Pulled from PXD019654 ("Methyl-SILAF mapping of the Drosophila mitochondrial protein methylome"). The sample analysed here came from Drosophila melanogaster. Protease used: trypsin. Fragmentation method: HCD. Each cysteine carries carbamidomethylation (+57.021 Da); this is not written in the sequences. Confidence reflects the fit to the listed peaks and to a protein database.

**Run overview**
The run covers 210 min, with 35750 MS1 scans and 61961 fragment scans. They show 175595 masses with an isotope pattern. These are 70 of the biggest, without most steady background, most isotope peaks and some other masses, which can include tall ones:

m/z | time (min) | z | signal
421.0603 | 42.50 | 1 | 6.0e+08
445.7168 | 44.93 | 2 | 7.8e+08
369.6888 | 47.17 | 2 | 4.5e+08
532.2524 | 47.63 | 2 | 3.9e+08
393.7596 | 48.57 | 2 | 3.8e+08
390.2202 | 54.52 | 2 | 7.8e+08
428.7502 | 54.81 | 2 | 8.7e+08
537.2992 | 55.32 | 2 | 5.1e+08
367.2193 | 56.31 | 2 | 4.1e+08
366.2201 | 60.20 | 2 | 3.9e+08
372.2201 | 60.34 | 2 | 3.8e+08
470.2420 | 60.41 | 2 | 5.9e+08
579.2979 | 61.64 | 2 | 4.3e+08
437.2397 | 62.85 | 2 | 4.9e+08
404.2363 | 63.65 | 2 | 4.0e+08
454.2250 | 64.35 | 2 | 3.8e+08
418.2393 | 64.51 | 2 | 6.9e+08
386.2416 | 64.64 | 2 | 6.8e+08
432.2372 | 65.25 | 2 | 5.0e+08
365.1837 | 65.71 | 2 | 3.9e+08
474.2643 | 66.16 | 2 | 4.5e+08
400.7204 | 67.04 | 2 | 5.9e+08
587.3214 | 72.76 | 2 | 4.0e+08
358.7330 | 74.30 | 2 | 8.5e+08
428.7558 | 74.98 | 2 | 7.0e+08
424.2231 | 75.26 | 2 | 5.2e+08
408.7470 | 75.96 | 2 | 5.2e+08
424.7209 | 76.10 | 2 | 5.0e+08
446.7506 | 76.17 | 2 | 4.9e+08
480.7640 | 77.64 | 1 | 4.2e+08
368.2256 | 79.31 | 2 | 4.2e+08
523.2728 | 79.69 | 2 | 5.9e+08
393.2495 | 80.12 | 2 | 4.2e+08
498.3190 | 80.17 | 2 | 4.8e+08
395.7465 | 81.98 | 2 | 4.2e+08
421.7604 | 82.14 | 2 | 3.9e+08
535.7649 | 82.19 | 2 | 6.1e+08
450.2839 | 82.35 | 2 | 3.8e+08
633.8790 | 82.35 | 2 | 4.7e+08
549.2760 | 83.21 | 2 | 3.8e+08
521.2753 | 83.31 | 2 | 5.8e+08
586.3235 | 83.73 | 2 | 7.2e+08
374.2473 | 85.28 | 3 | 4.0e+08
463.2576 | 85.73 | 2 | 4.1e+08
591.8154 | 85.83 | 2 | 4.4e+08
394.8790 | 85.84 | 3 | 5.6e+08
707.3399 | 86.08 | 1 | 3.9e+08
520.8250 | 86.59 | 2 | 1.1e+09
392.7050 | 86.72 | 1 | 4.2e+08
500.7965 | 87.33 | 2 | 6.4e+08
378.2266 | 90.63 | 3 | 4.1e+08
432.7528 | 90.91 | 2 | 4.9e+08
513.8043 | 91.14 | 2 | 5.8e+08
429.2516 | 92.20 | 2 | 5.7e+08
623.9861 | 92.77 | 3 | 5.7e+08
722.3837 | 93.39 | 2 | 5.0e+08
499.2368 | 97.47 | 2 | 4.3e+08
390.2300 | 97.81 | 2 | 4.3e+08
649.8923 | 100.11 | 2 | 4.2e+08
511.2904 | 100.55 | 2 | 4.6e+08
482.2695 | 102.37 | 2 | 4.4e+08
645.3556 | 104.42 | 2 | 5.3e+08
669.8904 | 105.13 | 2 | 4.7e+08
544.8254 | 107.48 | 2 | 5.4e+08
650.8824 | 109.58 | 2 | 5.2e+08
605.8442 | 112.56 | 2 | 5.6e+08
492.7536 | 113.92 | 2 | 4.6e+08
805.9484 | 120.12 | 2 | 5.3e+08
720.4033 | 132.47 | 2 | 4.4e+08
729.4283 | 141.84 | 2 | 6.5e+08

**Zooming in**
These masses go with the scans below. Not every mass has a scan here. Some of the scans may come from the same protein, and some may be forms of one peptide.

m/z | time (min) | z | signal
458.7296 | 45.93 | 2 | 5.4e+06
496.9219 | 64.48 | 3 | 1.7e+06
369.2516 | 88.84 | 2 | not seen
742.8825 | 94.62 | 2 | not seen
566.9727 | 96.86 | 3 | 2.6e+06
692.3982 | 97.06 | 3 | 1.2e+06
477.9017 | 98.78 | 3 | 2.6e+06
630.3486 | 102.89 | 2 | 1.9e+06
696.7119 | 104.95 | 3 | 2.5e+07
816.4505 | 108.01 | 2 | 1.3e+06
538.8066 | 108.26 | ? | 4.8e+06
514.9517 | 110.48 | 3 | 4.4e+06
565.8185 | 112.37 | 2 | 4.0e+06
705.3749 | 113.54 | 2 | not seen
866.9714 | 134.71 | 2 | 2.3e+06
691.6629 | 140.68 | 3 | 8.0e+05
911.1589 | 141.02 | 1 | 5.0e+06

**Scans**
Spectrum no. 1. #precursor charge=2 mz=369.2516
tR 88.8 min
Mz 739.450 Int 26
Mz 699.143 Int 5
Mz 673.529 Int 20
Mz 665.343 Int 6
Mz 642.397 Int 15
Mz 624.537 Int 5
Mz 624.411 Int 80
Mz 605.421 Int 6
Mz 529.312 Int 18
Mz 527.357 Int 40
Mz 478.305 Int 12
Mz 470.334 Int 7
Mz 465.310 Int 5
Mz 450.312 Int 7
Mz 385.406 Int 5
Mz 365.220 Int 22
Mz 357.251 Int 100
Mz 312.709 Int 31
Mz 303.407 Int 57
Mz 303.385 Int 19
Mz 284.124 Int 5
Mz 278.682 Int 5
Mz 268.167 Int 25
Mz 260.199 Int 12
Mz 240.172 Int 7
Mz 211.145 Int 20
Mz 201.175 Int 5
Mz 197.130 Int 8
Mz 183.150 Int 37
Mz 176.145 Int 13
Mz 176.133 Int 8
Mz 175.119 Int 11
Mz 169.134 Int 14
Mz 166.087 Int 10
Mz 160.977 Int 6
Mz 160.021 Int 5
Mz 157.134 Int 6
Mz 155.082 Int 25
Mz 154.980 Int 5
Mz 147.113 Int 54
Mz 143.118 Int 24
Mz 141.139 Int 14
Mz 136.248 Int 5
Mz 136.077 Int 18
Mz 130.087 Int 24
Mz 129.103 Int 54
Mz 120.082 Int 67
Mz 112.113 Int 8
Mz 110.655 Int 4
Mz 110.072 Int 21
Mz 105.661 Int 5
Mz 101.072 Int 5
Annotation: y1 +K = 147.113, y2 +L = 260.199, y3 +P = 357.251, y4 +I = 470.334, y5 +G = 527.357, y6 +P = 624.411, y6 2+ = 312.709, b2 +IP = 211.145, b3 +G = 268.167, b5 +IP = 478.305, y1-H2O = 129.103, y1-NH3 = 130.087, a2 = 183.150, a3 = 240.172, a5 = 450.312, int(PG) = 155.082, int(PGIP) = 365.220
Candidates:
1. IPGIPLK (confidence 99%)
Protein: polyribonucleotide nucleotidyltransferase (PNPase, Q9V9X7)

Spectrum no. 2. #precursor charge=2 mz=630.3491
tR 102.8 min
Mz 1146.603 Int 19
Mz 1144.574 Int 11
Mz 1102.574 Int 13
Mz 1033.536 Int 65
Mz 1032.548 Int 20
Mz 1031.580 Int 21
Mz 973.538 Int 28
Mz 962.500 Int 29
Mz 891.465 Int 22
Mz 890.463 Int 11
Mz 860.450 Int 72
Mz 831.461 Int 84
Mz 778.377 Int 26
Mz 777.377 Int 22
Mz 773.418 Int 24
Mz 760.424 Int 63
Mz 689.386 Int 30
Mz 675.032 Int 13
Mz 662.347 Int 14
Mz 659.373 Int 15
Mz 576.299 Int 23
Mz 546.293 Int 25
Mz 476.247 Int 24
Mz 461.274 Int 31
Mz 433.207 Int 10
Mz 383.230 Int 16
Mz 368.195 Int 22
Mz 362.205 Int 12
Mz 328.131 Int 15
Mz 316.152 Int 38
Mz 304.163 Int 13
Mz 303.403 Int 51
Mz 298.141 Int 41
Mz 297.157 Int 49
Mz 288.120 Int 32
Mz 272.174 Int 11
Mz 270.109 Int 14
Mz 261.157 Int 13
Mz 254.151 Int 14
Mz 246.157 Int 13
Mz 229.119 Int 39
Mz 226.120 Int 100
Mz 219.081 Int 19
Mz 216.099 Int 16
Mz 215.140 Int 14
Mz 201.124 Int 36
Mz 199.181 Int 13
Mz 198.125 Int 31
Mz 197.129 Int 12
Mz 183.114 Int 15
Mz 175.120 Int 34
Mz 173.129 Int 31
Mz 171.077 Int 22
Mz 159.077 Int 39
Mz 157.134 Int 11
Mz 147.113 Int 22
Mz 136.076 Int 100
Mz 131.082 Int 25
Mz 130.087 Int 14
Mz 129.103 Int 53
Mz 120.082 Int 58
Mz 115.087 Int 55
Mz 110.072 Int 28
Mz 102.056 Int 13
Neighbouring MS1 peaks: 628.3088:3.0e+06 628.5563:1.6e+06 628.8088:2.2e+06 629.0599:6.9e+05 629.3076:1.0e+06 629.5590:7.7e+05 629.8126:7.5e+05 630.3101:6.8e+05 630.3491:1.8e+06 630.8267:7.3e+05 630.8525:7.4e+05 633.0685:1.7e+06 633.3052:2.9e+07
Annotation: y1 +K = 147.113, y5 = 461.274, y6 +D = 576.299, y7 +L = 689.386, y8 +A = 760.424, y9 +A = 831.461, y11 +SL = 1031.580, y12 +D = 1146.603, b2 +LD = 229.119, b3 +S = 316.152, y1-H2O = 129.103, y1-NH3 = 130.087, b3-H2O = 298.141, a2 = 201.124
Candidates:
1. LDSLAALDSGGLK (confidence 99%)
Protein: polyribonucleotide nucleotidyltransferase (PNPase, Q9V9X7)

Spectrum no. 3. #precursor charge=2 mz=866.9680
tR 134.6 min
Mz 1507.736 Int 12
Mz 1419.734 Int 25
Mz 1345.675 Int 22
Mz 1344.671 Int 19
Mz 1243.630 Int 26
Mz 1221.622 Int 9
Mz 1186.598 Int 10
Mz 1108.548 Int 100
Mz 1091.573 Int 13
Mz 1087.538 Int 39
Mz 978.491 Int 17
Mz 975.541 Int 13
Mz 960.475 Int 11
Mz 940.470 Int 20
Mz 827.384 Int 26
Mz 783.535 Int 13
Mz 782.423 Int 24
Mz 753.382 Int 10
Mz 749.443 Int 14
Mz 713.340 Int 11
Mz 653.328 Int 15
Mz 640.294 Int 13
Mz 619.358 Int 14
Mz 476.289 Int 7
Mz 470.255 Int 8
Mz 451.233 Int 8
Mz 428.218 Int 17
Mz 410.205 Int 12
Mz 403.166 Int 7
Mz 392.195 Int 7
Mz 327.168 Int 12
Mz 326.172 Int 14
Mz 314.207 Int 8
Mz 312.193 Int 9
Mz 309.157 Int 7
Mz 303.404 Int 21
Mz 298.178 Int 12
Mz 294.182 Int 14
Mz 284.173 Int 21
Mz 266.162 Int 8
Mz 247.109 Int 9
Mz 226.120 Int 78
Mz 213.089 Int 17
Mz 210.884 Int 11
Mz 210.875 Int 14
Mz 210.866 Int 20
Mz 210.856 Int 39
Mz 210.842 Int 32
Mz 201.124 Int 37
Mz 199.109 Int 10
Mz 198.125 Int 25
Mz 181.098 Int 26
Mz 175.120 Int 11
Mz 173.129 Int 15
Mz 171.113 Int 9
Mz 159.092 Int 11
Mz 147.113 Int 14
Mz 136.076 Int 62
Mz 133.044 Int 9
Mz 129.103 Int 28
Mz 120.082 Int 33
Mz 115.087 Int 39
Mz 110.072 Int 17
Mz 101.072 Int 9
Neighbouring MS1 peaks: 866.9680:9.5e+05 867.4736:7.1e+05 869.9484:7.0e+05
Annotation: y1 +R = 175.120, y5 = 619.358, y6 +Y = 782.423, y9 +PND = 1108.548, y10 +L = 1221.622, y12 +PT = 1419.734, b2 +SL = 201.124, b3 +L = 314.207, y11-NH3 2+ = 653.328, a2 = 173.129, int(LPT-H2O) = 294.182, int(LPT) = 312.193, imm F = 120.082, imm Y = 136.076
Candidates:
1. SLLPTLPNDYPFTVR (confidence 99%)
Protein: polyribonucleotide nucleotidyltransferase (PNPase, Q9V9X7)

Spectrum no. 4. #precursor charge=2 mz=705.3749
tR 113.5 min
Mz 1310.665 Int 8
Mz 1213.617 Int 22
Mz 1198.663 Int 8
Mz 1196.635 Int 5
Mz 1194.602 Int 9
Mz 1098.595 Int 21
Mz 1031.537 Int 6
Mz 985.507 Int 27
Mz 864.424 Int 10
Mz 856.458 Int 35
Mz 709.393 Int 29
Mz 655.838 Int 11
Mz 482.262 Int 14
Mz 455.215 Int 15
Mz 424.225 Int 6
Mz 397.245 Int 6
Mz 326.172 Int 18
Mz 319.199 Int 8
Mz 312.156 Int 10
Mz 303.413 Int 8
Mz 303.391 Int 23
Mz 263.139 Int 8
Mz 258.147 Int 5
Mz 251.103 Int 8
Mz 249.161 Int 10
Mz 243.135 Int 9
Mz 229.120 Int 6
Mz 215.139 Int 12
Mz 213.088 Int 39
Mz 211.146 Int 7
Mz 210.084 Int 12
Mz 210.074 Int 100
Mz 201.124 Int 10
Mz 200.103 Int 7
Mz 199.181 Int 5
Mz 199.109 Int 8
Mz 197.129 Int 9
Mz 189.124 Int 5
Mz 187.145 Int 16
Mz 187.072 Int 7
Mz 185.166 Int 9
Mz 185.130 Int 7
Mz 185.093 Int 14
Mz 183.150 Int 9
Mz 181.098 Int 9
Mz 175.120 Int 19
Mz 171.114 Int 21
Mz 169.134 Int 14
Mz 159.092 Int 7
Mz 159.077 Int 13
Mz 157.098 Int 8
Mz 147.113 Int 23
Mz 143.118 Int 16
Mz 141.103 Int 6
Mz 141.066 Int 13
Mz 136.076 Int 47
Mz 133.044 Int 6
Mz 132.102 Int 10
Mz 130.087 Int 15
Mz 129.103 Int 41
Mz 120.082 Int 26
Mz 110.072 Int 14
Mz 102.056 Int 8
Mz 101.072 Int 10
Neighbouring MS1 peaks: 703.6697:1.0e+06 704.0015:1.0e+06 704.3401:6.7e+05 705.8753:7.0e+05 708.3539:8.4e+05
Annotation: y1 +K = 147.113, y3 +TA = 319.199, y4 +Y = 482.262, y7 +GGI = 709.393, y8 +F = 856.458, y9 +E = 985.507, y10 +L = 1098.595, y11 +D = 1213.617, y12 +P = 1310.665, y12 2+ = 655.838, b2 +VP = 197.129, b3 +D = 312.156, y1-H2O = 129.103, y1-NH3 = 130.087, y2-NH3 = 201.124, a2 = 169.134, int(PDL) = 326.172, int(PDLE) = 455.215, imm E = 102.056, imm F = 120.082, imm Y = 136.076
Candidates:
1. VPDLEFGGIYTAK (confidence 99%)
Protein: polyribonucleotide nucleotidyltransferase (PNPase, Q9V9X7)

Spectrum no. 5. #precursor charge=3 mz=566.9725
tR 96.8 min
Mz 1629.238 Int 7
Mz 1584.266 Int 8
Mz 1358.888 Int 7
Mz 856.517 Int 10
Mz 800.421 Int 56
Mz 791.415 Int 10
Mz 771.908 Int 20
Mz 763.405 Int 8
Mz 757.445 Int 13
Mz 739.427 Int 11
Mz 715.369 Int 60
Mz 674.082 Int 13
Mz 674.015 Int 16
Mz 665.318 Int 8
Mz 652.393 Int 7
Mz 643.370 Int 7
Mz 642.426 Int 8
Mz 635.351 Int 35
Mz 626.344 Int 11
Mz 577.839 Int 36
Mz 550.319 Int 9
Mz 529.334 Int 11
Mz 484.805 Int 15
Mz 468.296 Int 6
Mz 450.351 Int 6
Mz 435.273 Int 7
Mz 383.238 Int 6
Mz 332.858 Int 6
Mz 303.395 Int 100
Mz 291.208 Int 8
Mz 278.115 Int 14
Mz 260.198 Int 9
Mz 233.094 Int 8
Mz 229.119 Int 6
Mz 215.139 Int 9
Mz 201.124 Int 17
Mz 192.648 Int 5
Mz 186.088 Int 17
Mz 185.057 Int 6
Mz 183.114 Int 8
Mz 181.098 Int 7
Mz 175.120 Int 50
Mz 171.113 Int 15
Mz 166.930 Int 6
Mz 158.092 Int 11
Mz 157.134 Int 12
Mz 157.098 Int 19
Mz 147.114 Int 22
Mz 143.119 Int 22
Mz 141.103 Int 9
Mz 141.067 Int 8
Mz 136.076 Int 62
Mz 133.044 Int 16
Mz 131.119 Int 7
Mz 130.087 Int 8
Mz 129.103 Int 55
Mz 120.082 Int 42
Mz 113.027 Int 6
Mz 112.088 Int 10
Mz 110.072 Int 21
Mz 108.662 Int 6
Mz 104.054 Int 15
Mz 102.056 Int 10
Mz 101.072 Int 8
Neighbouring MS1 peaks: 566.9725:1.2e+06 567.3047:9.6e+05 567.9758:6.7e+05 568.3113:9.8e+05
Annotation: y1 +R = 175.120, y5 = 643.370, y7 2+ +LI = 435.273, y8 2+ +V = 484.805, y10 2+ +GE = 577.839, y11 2+ +D = 635.351, y12 2+ +C = 715.369, y13 2+ +L = 771.908, y14 2+ +G = 800.421, b2 +VG = 157.098, y1-NH3 = 158.092, y5-NH3 = 626.344, y6-NH3 = 739.427, y13-NH3 2+ = 763.405, y14-H2O 2+ = 791.415, a2 = 129.103, imm E = 102.056, imm R-NH3 = 112.088, imm C(cam) = 133.044
Candidates:
1. VGLCDGEVLINPTRR (confidence 99%)
Protein: polyribonucleotide nucleotidyltransferase (PNPase, Q9V9X7)

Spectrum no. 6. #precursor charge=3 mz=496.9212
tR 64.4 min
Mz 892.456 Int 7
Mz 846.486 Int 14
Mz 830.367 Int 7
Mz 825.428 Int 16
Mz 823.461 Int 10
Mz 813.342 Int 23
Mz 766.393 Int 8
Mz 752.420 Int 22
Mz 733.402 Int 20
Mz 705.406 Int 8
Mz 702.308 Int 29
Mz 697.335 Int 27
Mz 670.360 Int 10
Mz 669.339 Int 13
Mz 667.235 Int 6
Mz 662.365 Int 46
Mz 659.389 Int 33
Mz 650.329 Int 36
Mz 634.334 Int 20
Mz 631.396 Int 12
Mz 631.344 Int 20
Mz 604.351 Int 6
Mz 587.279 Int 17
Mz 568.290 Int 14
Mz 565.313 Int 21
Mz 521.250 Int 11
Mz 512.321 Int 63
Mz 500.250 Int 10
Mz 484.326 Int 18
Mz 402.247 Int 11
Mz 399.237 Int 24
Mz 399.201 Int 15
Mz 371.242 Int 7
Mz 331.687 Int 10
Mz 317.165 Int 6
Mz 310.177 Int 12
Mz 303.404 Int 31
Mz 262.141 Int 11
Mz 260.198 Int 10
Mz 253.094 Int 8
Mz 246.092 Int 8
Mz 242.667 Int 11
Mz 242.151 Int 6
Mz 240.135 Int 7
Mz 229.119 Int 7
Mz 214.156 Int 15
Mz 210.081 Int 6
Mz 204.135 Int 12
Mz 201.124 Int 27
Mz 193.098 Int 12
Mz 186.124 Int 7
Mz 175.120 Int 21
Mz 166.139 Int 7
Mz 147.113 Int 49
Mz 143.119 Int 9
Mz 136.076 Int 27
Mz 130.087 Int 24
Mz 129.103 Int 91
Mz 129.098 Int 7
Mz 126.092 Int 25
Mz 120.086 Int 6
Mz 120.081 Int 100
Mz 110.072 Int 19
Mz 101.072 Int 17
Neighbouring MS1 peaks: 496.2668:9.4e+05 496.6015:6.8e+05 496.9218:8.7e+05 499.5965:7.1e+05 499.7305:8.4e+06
Annotation: y1 +K = 147.113, y2 +D = 262.141, y3 +H = 399.201, y4 +T = 500.250, y5 +S = 587.279, y6 +D = 702.308, y7 +Q = 830.367, b3 +LRE = 399.237, b4 +I = 512.321, b5 +F = 659.389, y1-H2O = 129.103, y1-NH3 = 130.087, y7-NH3 = 813.342, a3 = 371.242, a4 = 484.326, a5 = 631.396, imm Q = 101.072, imm H = 110.072, imm F = 120.081
Candidates:
1. LREIFQDSTHDK (confidence 99%)
Protein: polyribonucleotide nucleotidyltransferase (PNPase, Q9V9X7)

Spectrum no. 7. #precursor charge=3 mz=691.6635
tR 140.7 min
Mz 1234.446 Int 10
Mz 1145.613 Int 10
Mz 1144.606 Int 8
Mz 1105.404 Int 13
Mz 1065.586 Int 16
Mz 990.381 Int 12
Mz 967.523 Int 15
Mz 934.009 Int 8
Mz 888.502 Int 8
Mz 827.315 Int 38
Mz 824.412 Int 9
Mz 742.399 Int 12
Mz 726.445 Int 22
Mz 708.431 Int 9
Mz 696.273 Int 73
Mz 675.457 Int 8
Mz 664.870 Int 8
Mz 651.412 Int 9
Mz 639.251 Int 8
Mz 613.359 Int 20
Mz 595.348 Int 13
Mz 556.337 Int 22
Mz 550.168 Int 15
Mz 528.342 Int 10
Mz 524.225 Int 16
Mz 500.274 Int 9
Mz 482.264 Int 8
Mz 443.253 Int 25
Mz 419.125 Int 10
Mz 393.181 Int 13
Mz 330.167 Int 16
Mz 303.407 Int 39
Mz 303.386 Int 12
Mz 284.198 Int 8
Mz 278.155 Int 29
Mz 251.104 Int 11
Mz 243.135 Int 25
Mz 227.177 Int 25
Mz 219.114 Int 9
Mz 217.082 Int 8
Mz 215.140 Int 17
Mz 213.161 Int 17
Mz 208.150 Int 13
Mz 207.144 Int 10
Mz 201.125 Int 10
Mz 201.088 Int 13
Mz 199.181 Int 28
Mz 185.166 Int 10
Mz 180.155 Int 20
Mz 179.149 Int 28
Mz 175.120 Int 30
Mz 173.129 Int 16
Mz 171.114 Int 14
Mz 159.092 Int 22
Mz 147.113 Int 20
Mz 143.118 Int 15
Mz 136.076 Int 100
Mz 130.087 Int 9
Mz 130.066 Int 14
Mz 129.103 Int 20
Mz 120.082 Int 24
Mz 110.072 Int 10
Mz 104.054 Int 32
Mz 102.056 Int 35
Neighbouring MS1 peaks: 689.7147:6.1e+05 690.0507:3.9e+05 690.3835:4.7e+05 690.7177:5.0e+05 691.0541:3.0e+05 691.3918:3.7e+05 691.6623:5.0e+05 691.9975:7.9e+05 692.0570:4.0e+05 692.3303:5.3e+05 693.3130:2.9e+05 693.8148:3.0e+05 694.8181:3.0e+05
Annotation: y1 +K = 147.113, y2 +M = 278.155, y3 +D = 393.181, y4 +M = 524.225, y5 +D = 639.251, y6 +G = 696.273, y7 +M = 827.315, y8 +Y = 990.381, y9 +D = 1105.404, y10 +E = 1234.446, b2 +IL = 227.177, b4 +TD = 443.253, b5 +I = 556.337, b7 +LG = 726.445, y1-H2O = 129.103, y1-NH3 = 130.087, b6-H2O = 651.412, b7-H2O = 708.431, b10-H2O = 1065.586, a2 = 199.181, a5 = 528.342, int(LG-CO) = 143.118, int(LG) = 171.114, int(LT) = 215.140, int(TD) = 217.082, int(IE) = 243.135, int(ILG) = 284.198, int(LTD) = 330.167, int(GDMD) = 419.125, imm E = 102.056, imm M = 104.054, imm Y = 136.076
Candidates:
1. ILTDILGIEDYMGDMDMK (confidence 99%)
Protein: polyribonucleotide nucleotidyltransferase (PNPase, Q9V9X7)

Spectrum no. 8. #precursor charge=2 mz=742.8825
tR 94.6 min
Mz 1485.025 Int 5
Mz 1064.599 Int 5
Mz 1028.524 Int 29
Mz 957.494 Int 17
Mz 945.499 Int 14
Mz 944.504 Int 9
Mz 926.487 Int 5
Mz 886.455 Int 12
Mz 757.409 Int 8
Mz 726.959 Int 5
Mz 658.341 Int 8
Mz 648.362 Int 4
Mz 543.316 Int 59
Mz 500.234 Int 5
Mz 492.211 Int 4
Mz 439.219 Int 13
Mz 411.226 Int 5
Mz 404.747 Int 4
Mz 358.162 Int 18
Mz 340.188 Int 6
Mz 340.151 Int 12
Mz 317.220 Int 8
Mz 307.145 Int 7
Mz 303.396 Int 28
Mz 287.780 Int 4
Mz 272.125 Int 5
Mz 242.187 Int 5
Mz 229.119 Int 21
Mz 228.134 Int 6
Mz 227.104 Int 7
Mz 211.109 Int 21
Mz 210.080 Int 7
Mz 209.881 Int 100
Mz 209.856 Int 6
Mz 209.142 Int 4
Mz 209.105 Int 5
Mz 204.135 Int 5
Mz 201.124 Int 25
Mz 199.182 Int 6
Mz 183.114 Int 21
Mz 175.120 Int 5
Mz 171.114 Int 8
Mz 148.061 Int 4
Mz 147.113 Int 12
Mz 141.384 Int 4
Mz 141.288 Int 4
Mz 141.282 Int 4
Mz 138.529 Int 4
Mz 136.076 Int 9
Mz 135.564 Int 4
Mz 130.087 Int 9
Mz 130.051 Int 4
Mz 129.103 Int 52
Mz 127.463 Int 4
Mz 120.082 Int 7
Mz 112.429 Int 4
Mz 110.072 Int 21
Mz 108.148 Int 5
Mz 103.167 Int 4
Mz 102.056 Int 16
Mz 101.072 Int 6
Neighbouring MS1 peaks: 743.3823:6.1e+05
Annotation: y1 +K = 147.113, y2 +G = 204.135, y3 +L = 317.220, y5 +PE = 543.316, y6 +D = 658.341, y7 +V = 757.409, y8 +E = 886.455, y9 +A = 957.494, y10 +A = 1028.524, b2 +EV = 229.119, b3 +E = 358.162, y1-H2O = 129.103, y1-NH3 = 130.087, b2-H2O = 211.109, b3-H2O = 340.151, b4-H2O = 439.219, a1 = 102.056, a2 = 201.124, int(VA) = 171.114, int(PE) = 227.104, int(AAE) = 272.125, int(PEL) = 340.188
Candidates:
1. EVEVAAEVDPELGK (confidence 99%)
Protein: polyribonucleotide nucleotidyltransferase (PNPase, Q9V9X7)

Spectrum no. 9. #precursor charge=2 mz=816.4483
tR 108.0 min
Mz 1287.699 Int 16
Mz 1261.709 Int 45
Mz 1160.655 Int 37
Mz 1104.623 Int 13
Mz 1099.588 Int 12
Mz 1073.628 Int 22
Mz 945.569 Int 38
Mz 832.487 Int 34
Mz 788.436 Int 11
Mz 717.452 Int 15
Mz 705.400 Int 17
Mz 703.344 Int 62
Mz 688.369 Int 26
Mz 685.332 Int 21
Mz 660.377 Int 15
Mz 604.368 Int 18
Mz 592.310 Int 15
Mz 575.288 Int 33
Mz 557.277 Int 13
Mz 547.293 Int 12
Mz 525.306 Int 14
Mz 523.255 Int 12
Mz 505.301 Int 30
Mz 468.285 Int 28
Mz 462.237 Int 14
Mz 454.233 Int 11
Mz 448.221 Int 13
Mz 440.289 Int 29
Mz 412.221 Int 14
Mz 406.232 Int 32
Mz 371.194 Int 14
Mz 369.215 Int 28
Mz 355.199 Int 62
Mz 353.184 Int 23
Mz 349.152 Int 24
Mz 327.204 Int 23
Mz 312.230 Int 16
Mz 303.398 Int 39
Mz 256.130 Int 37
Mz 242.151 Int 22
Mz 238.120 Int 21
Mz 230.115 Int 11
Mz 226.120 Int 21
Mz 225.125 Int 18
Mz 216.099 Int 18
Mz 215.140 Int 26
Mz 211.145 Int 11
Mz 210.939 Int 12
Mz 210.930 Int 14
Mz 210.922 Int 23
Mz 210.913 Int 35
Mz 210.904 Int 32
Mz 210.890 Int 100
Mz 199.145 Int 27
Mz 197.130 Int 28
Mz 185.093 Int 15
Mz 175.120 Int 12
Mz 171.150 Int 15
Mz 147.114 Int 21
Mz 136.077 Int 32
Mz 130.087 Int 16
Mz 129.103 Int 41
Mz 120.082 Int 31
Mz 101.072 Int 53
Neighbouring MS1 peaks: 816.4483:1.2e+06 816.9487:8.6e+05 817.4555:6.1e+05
Annotation: y1 +K = 147.114, y4 +SAT = 406.232, y5 +V = 505.301, y6 +V = 604.368, y7 +L = 717.452, y8 +D = 832.487, y9 +L = 945.569, y10 +Q = 1073.628, y11 +S = 1160.655, y12 +T = 1261.709, b3 +ELQ = 371.194, y1-H2O = 129.103, y1-NH3 = 130.087, b2-H2O = 225.125, b3-H2O = 353.184, b4-H2O = 454.233, a2 = 215.140, int(LVV) = 312.230, imm Q = 101.072
Candidates:
1. ELQTSQLDLVVSATK (confidence 99%)
Protein: polyribonucleotide nucleotidyltransferase (PNPase, Q9V9X7)

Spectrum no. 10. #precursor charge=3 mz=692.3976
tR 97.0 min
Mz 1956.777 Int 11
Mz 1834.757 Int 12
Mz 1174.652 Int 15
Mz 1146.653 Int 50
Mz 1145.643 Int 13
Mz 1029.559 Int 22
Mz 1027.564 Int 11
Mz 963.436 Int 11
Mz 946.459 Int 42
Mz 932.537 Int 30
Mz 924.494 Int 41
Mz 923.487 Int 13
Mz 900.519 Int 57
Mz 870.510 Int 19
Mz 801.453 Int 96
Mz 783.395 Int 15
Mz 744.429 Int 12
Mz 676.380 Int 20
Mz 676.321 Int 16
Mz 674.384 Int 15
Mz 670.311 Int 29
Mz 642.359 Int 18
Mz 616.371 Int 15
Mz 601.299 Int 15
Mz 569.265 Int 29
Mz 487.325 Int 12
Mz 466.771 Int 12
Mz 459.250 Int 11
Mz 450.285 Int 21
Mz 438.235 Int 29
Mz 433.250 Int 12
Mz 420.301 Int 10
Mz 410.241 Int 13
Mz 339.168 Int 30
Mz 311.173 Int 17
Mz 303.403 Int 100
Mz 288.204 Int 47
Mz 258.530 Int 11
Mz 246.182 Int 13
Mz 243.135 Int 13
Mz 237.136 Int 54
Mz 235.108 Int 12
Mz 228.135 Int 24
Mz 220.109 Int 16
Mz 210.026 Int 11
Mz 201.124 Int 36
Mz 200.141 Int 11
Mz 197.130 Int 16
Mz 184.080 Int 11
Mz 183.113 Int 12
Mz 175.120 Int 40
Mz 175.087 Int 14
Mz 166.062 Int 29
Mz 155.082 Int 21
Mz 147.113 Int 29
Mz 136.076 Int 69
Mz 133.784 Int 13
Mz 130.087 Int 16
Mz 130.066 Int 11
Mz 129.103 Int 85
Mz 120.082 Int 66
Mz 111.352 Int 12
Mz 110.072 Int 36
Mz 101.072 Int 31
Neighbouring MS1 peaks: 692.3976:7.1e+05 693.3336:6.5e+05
Annotation: y1 +K = 147.113, y2 +V = 246.182, y4 +IQ = 487.325, y5 +E = 616.371, y6 +Q = 744.429, y7 +G = 801.453, y8 +V = 900.519, y9 +E = 1029.559, b4 = 450.285, b9 = 932.537, b9 2+ = 466.771, b11 +LE = 1174.652, y1-H2O = 129.103, y1-NH3 = 130.087, y12-H2O 2+ = 676.380, imm Q = 101.072, imm H = 110.072
Candidates:
1. KIAHPSALNLEVGQEIQVK selected as M+1 (confidence 99%)
Protein: polyribonucleotide nucleotidyltransferase (PNPase, Q9V9X7)

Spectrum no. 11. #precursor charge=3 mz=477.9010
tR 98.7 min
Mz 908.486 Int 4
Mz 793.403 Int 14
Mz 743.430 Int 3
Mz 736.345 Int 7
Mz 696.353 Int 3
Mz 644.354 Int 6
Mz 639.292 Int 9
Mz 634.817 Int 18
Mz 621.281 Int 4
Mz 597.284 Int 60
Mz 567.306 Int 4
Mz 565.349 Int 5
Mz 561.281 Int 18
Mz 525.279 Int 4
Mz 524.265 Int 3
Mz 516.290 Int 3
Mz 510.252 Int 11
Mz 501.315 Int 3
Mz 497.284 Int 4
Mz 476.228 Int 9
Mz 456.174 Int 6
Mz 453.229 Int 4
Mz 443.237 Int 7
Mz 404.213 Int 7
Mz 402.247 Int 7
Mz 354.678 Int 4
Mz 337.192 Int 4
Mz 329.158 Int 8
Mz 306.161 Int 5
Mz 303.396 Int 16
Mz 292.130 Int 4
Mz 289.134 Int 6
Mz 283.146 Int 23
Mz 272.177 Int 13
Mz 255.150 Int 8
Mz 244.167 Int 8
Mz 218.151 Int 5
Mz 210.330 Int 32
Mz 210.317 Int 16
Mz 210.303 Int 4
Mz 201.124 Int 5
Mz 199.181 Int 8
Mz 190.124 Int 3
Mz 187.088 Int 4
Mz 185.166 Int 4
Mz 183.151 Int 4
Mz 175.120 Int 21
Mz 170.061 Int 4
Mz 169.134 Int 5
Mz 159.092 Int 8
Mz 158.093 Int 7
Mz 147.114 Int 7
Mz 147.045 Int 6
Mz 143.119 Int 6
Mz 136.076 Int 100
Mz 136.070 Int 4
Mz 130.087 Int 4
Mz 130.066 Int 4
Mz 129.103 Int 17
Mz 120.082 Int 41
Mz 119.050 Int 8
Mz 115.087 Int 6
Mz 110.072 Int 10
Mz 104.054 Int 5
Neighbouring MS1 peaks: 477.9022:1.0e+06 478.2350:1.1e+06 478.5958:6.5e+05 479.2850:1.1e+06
Annotation: y1 +R = 175.120, y2 +M = 306.161, y3 +F = 453.229, y4 +G = 510.252, y5 +S = 597.284, y6 +V = 696.353, y7 +P = 793.403, y10 2+ +GRD = 561.281, y11 2+ +F = 634.817, b4 = 524.265, b5 +D = 639.292, b6 +P = 736.345, y1-NH3 = 158.093, y2-NH3 = 289.134, b5-H2O = 621.281, a2 = 283.146, int(SGF) = 292.130, int(GRD) = 329.158, int(FGRD) = 476.228, imm M = 104.054, imm F = 120.082, imm Y = 136.076
Candidates:
1. YFGRDPVSGFMR (confidence 99%)
Protein: polyribonucleotide nucleotidyltransferase (PNPase, Q9V9X7)

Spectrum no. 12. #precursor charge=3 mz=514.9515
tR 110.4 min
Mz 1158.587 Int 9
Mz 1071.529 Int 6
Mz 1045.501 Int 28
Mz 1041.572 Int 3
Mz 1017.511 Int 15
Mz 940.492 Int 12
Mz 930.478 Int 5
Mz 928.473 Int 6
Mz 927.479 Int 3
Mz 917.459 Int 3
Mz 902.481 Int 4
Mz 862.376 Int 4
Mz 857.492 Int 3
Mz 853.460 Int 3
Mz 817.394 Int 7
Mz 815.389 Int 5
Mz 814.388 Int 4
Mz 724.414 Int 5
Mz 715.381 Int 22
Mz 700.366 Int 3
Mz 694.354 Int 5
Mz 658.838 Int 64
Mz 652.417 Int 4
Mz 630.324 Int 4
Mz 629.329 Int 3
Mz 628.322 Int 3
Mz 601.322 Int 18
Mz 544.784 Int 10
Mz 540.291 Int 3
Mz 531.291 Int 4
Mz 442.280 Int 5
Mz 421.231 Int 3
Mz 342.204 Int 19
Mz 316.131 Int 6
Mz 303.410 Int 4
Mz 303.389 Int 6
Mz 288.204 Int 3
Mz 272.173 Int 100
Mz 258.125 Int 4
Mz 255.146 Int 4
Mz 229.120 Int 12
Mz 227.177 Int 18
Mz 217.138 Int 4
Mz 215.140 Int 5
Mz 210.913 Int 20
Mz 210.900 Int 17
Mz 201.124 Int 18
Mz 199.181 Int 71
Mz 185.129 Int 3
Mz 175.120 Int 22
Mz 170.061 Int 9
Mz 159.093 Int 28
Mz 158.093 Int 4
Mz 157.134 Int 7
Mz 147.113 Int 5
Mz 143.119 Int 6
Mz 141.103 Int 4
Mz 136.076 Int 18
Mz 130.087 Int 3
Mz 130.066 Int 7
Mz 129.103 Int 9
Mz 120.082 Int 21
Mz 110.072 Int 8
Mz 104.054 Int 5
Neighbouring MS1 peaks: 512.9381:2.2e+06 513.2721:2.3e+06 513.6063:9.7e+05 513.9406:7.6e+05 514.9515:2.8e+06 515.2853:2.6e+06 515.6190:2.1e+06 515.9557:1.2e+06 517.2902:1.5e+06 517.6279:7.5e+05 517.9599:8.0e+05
Annotation: y1 +R = 175.120, y2 +P = 272.173, y9 2+ = 544.784, y10 2+ +I = 601.322, y11 2+ +D = 658.838, y12 2+ +L = 715.381, b2 +IL = 227.177, b3 +D = 342.204, y1-NH3 = 158.093, y2-NH3 = 255.146, y4-NH3 = 540.291, y6-NH3 = 724.414, y7-NH3 = 853.460, y8-NH3 = 940.492, y9-NH3 = 1071.529, a2 = 199.181, int(AI-CO) = 157.134, int(AI) = 185.129, int(LD-CO) = 201.124, int(LD) = 229.120, imm M = 104.054
Candidates:
1. ILDIMSEAIREPR (confidence 99%)
Protein: polyribonucleotide nucleotidyltransferase (PNPase, Q9V9X7)

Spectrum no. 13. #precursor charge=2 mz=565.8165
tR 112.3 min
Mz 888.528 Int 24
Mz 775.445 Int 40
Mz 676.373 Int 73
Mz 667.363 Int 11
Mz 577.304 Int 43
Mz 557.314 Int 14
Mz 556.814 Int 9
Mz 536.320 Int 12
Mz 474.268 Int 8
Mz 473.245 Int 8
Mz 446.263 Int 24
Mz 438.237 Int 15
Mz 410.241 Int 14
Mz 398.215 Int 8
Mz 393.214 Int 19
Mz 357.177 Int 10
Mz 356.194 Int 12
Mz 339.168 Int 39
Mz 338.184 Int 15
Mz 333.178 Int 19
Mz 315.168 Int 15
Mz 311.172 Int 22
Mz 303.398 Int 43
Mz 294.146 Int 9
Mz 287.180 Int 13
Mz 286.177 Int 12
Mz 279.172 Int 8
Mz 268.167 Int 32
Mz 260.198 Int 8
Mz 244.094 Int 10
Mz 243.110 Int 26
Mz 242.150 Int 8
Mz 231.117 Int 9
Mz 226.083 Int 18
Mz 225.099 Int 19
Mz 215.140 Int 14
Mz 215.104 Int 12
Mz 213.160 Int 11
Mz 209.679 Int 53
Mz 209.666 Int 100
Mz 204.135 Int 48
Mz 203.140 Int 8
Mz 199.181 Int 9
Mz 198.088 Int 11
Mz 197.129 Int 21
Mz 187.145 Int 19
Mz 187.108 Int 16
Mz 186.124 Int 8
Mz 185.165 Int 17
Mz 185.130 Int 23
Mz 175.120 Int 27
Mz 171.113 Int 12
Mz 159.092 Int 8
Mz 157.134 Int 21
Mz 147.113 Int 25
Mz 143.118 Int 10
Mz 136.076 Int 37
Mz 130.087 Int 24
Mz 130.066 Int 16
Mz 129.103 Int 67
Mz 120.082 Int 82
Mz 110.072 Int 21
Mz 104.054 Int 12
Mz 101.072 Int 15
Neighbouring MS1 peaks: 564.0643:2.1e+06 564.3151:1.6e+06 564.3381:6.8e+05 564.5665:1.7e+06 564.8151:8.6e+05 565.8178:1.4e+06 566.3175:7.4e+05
Annotation: y1 +K = 147.113, y2 +G = 204.135, y3 +E = 333.178, y4 +L = 446.263, y5 +M = 577.304, y6 +V = 676.373, y7 +V = 775.445, y8 +L = 888.528, b2 +QN = 243.110, b3 +L = 356.194, y1-H2O = 129.103, y1-NH3 = 130.087, y2-H2O = 186.124, y2-NH3 = 187.108, y3-H2O = 315.168, b2-H2O = 225.099, b2-NH3 = 226.083, b3-H2O = 338.184, b3-NH3 = 339.168, b4-NH3 = 438.237, b5-H2O = 536.320, b6-H2O = 667.363, a1 = 101.072, p-H2O 2+ = 556.814, int(VMLE) = 473.245, imm M = 104.054
Candidates:
1. QNLVVMLEGK (confidence 99%)
Protein: polyribonucleotide nucleotidyltransferase (PNPase, Q9V9X7)

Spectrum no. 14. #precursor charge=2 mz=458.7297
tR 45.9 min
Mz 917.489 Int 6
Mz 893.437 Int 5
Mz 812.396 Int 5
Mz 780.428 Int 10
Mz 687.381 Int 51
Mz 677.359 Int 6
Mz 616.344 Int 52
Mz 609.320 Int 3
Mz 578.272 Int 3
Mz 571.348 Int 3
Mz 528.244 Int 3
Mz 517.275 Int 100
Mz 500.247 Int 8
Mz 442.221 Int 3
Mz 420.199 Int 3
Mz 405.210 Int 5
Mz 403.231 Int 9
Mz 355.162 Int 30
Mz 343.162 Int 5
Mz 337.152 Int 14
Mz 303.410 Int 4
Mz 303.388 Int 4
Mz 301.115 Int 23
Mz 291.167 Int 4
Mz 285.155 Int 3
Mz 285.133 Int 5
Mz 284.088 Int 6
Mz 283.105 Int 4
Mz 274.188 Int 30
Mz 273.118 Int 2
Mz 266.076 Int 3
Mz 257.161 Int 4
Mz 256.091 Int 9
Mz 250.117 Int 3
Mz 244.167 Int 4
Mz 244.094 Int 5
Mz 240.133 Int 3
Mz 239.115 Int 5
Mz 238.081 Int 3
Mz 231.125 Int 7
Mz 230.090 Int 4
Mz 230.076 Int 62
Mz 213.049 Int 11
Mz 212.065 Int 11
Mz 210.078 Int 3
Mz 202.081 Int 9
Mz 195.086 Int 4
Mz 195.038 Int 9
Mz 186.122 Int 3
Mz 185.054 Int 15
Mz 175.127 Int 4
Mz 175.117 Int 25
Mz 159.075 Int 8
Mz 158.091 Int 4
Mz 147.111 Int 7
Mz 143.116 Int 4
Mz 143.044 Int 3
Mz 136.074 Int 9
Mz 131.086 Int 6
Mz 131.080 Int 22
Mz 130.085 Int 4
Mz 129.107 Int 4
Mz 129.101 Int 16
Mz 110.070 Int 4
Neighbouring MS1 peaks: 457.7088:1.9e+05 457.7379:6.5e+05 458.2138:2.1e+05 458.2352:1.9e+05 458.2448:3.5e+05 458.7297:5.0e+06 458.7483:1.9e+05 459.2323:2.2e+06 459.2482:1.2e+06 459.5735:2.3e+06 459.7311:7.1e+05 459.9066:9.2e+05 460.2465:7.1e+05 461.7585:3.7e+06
Annotation: y1 +R = 175.117, y2 +V = 274.188, y3 +E = 403.231, y4 +N = 517.275, y5 +V = 616.344, y6 +A = 687.381, b2 +DN = 230.076, b3 +A = 301.115, y1-NH3 = 158.091, y2-NH3 = 257.161, y4-NH3 = 500.247, b2-H2O = 212.065, b2-NH3 = 213.049, b3-H2O = 283.105, b3-NH3 = 284.088, a2 = 202.081, a3 = 273.118, int(NE) = 244.094, int(NAV) = 285.155, int(VNE) = 343.162
Candidates:
1. DNAVNEVR (confidence 99%)
Protein: polyribonucleotide nucleotidyltransferase (PNPase, Q9V9X7)
Apparently also in the isolation window: SADGKHYVLNGSK/3 at m/z 459.24, with y3 = 291.167, y4 = 405.210, y7 = 780.428, y8 = 917.489

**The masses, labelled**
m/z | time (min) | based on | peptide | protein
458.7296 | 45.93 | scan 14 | DNAVNEVR | PNPase
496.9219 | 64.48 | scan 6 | LREIFQDSTHDK | PNPase
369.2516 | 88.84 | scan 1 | IPGIPLK | PNPase
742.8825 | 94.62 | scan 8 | EVEVAAEVDPELGK | PNPase
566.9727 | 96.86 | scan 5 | VGLCDGEVLINPTRR | PNPase
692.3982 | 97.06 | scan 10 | KIAHPSALNLEVGQEIQVK selected as M+1 | PNPase
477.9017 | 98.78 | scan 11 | YFGRDPVSGFMR | PNPase
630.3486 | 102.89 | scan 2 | LDSLAALDSGGLK | PNPase
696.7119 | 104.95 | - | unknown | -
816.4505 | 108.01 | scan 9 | ELQTSQLDLVVSATK | PNPase
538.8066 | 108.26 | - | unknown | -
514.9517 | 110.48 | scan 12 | ILDIMSEAIREPR | PNPase
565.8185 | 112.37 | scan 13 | QNLVVMLEGK | PNPase
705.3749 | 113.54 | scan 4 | VPDLEFGGIYTAK | PNPase
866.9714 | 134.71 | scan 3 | SLLPTLPNDYPFTVR | PNPase
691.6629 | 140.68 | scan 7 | ILTDILGIEDYMGDMDMK | PNPase
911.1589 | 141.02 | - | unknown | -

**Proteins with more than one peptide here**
- Scans 1, 2, 3, 4, 5, 6, 7, 8, 9, 10, 11, 12, 13 and 14: 14 peptides of polyribonucleotide nucleotidyltransferase (PNPase, Q9V9X7). These scans cover residues 190-229, 269-282, 292-303, 307-314, 405-417, 455-469, 528-545, 562-568, 584-596, 672-684 and 715-745 of its 771 residues.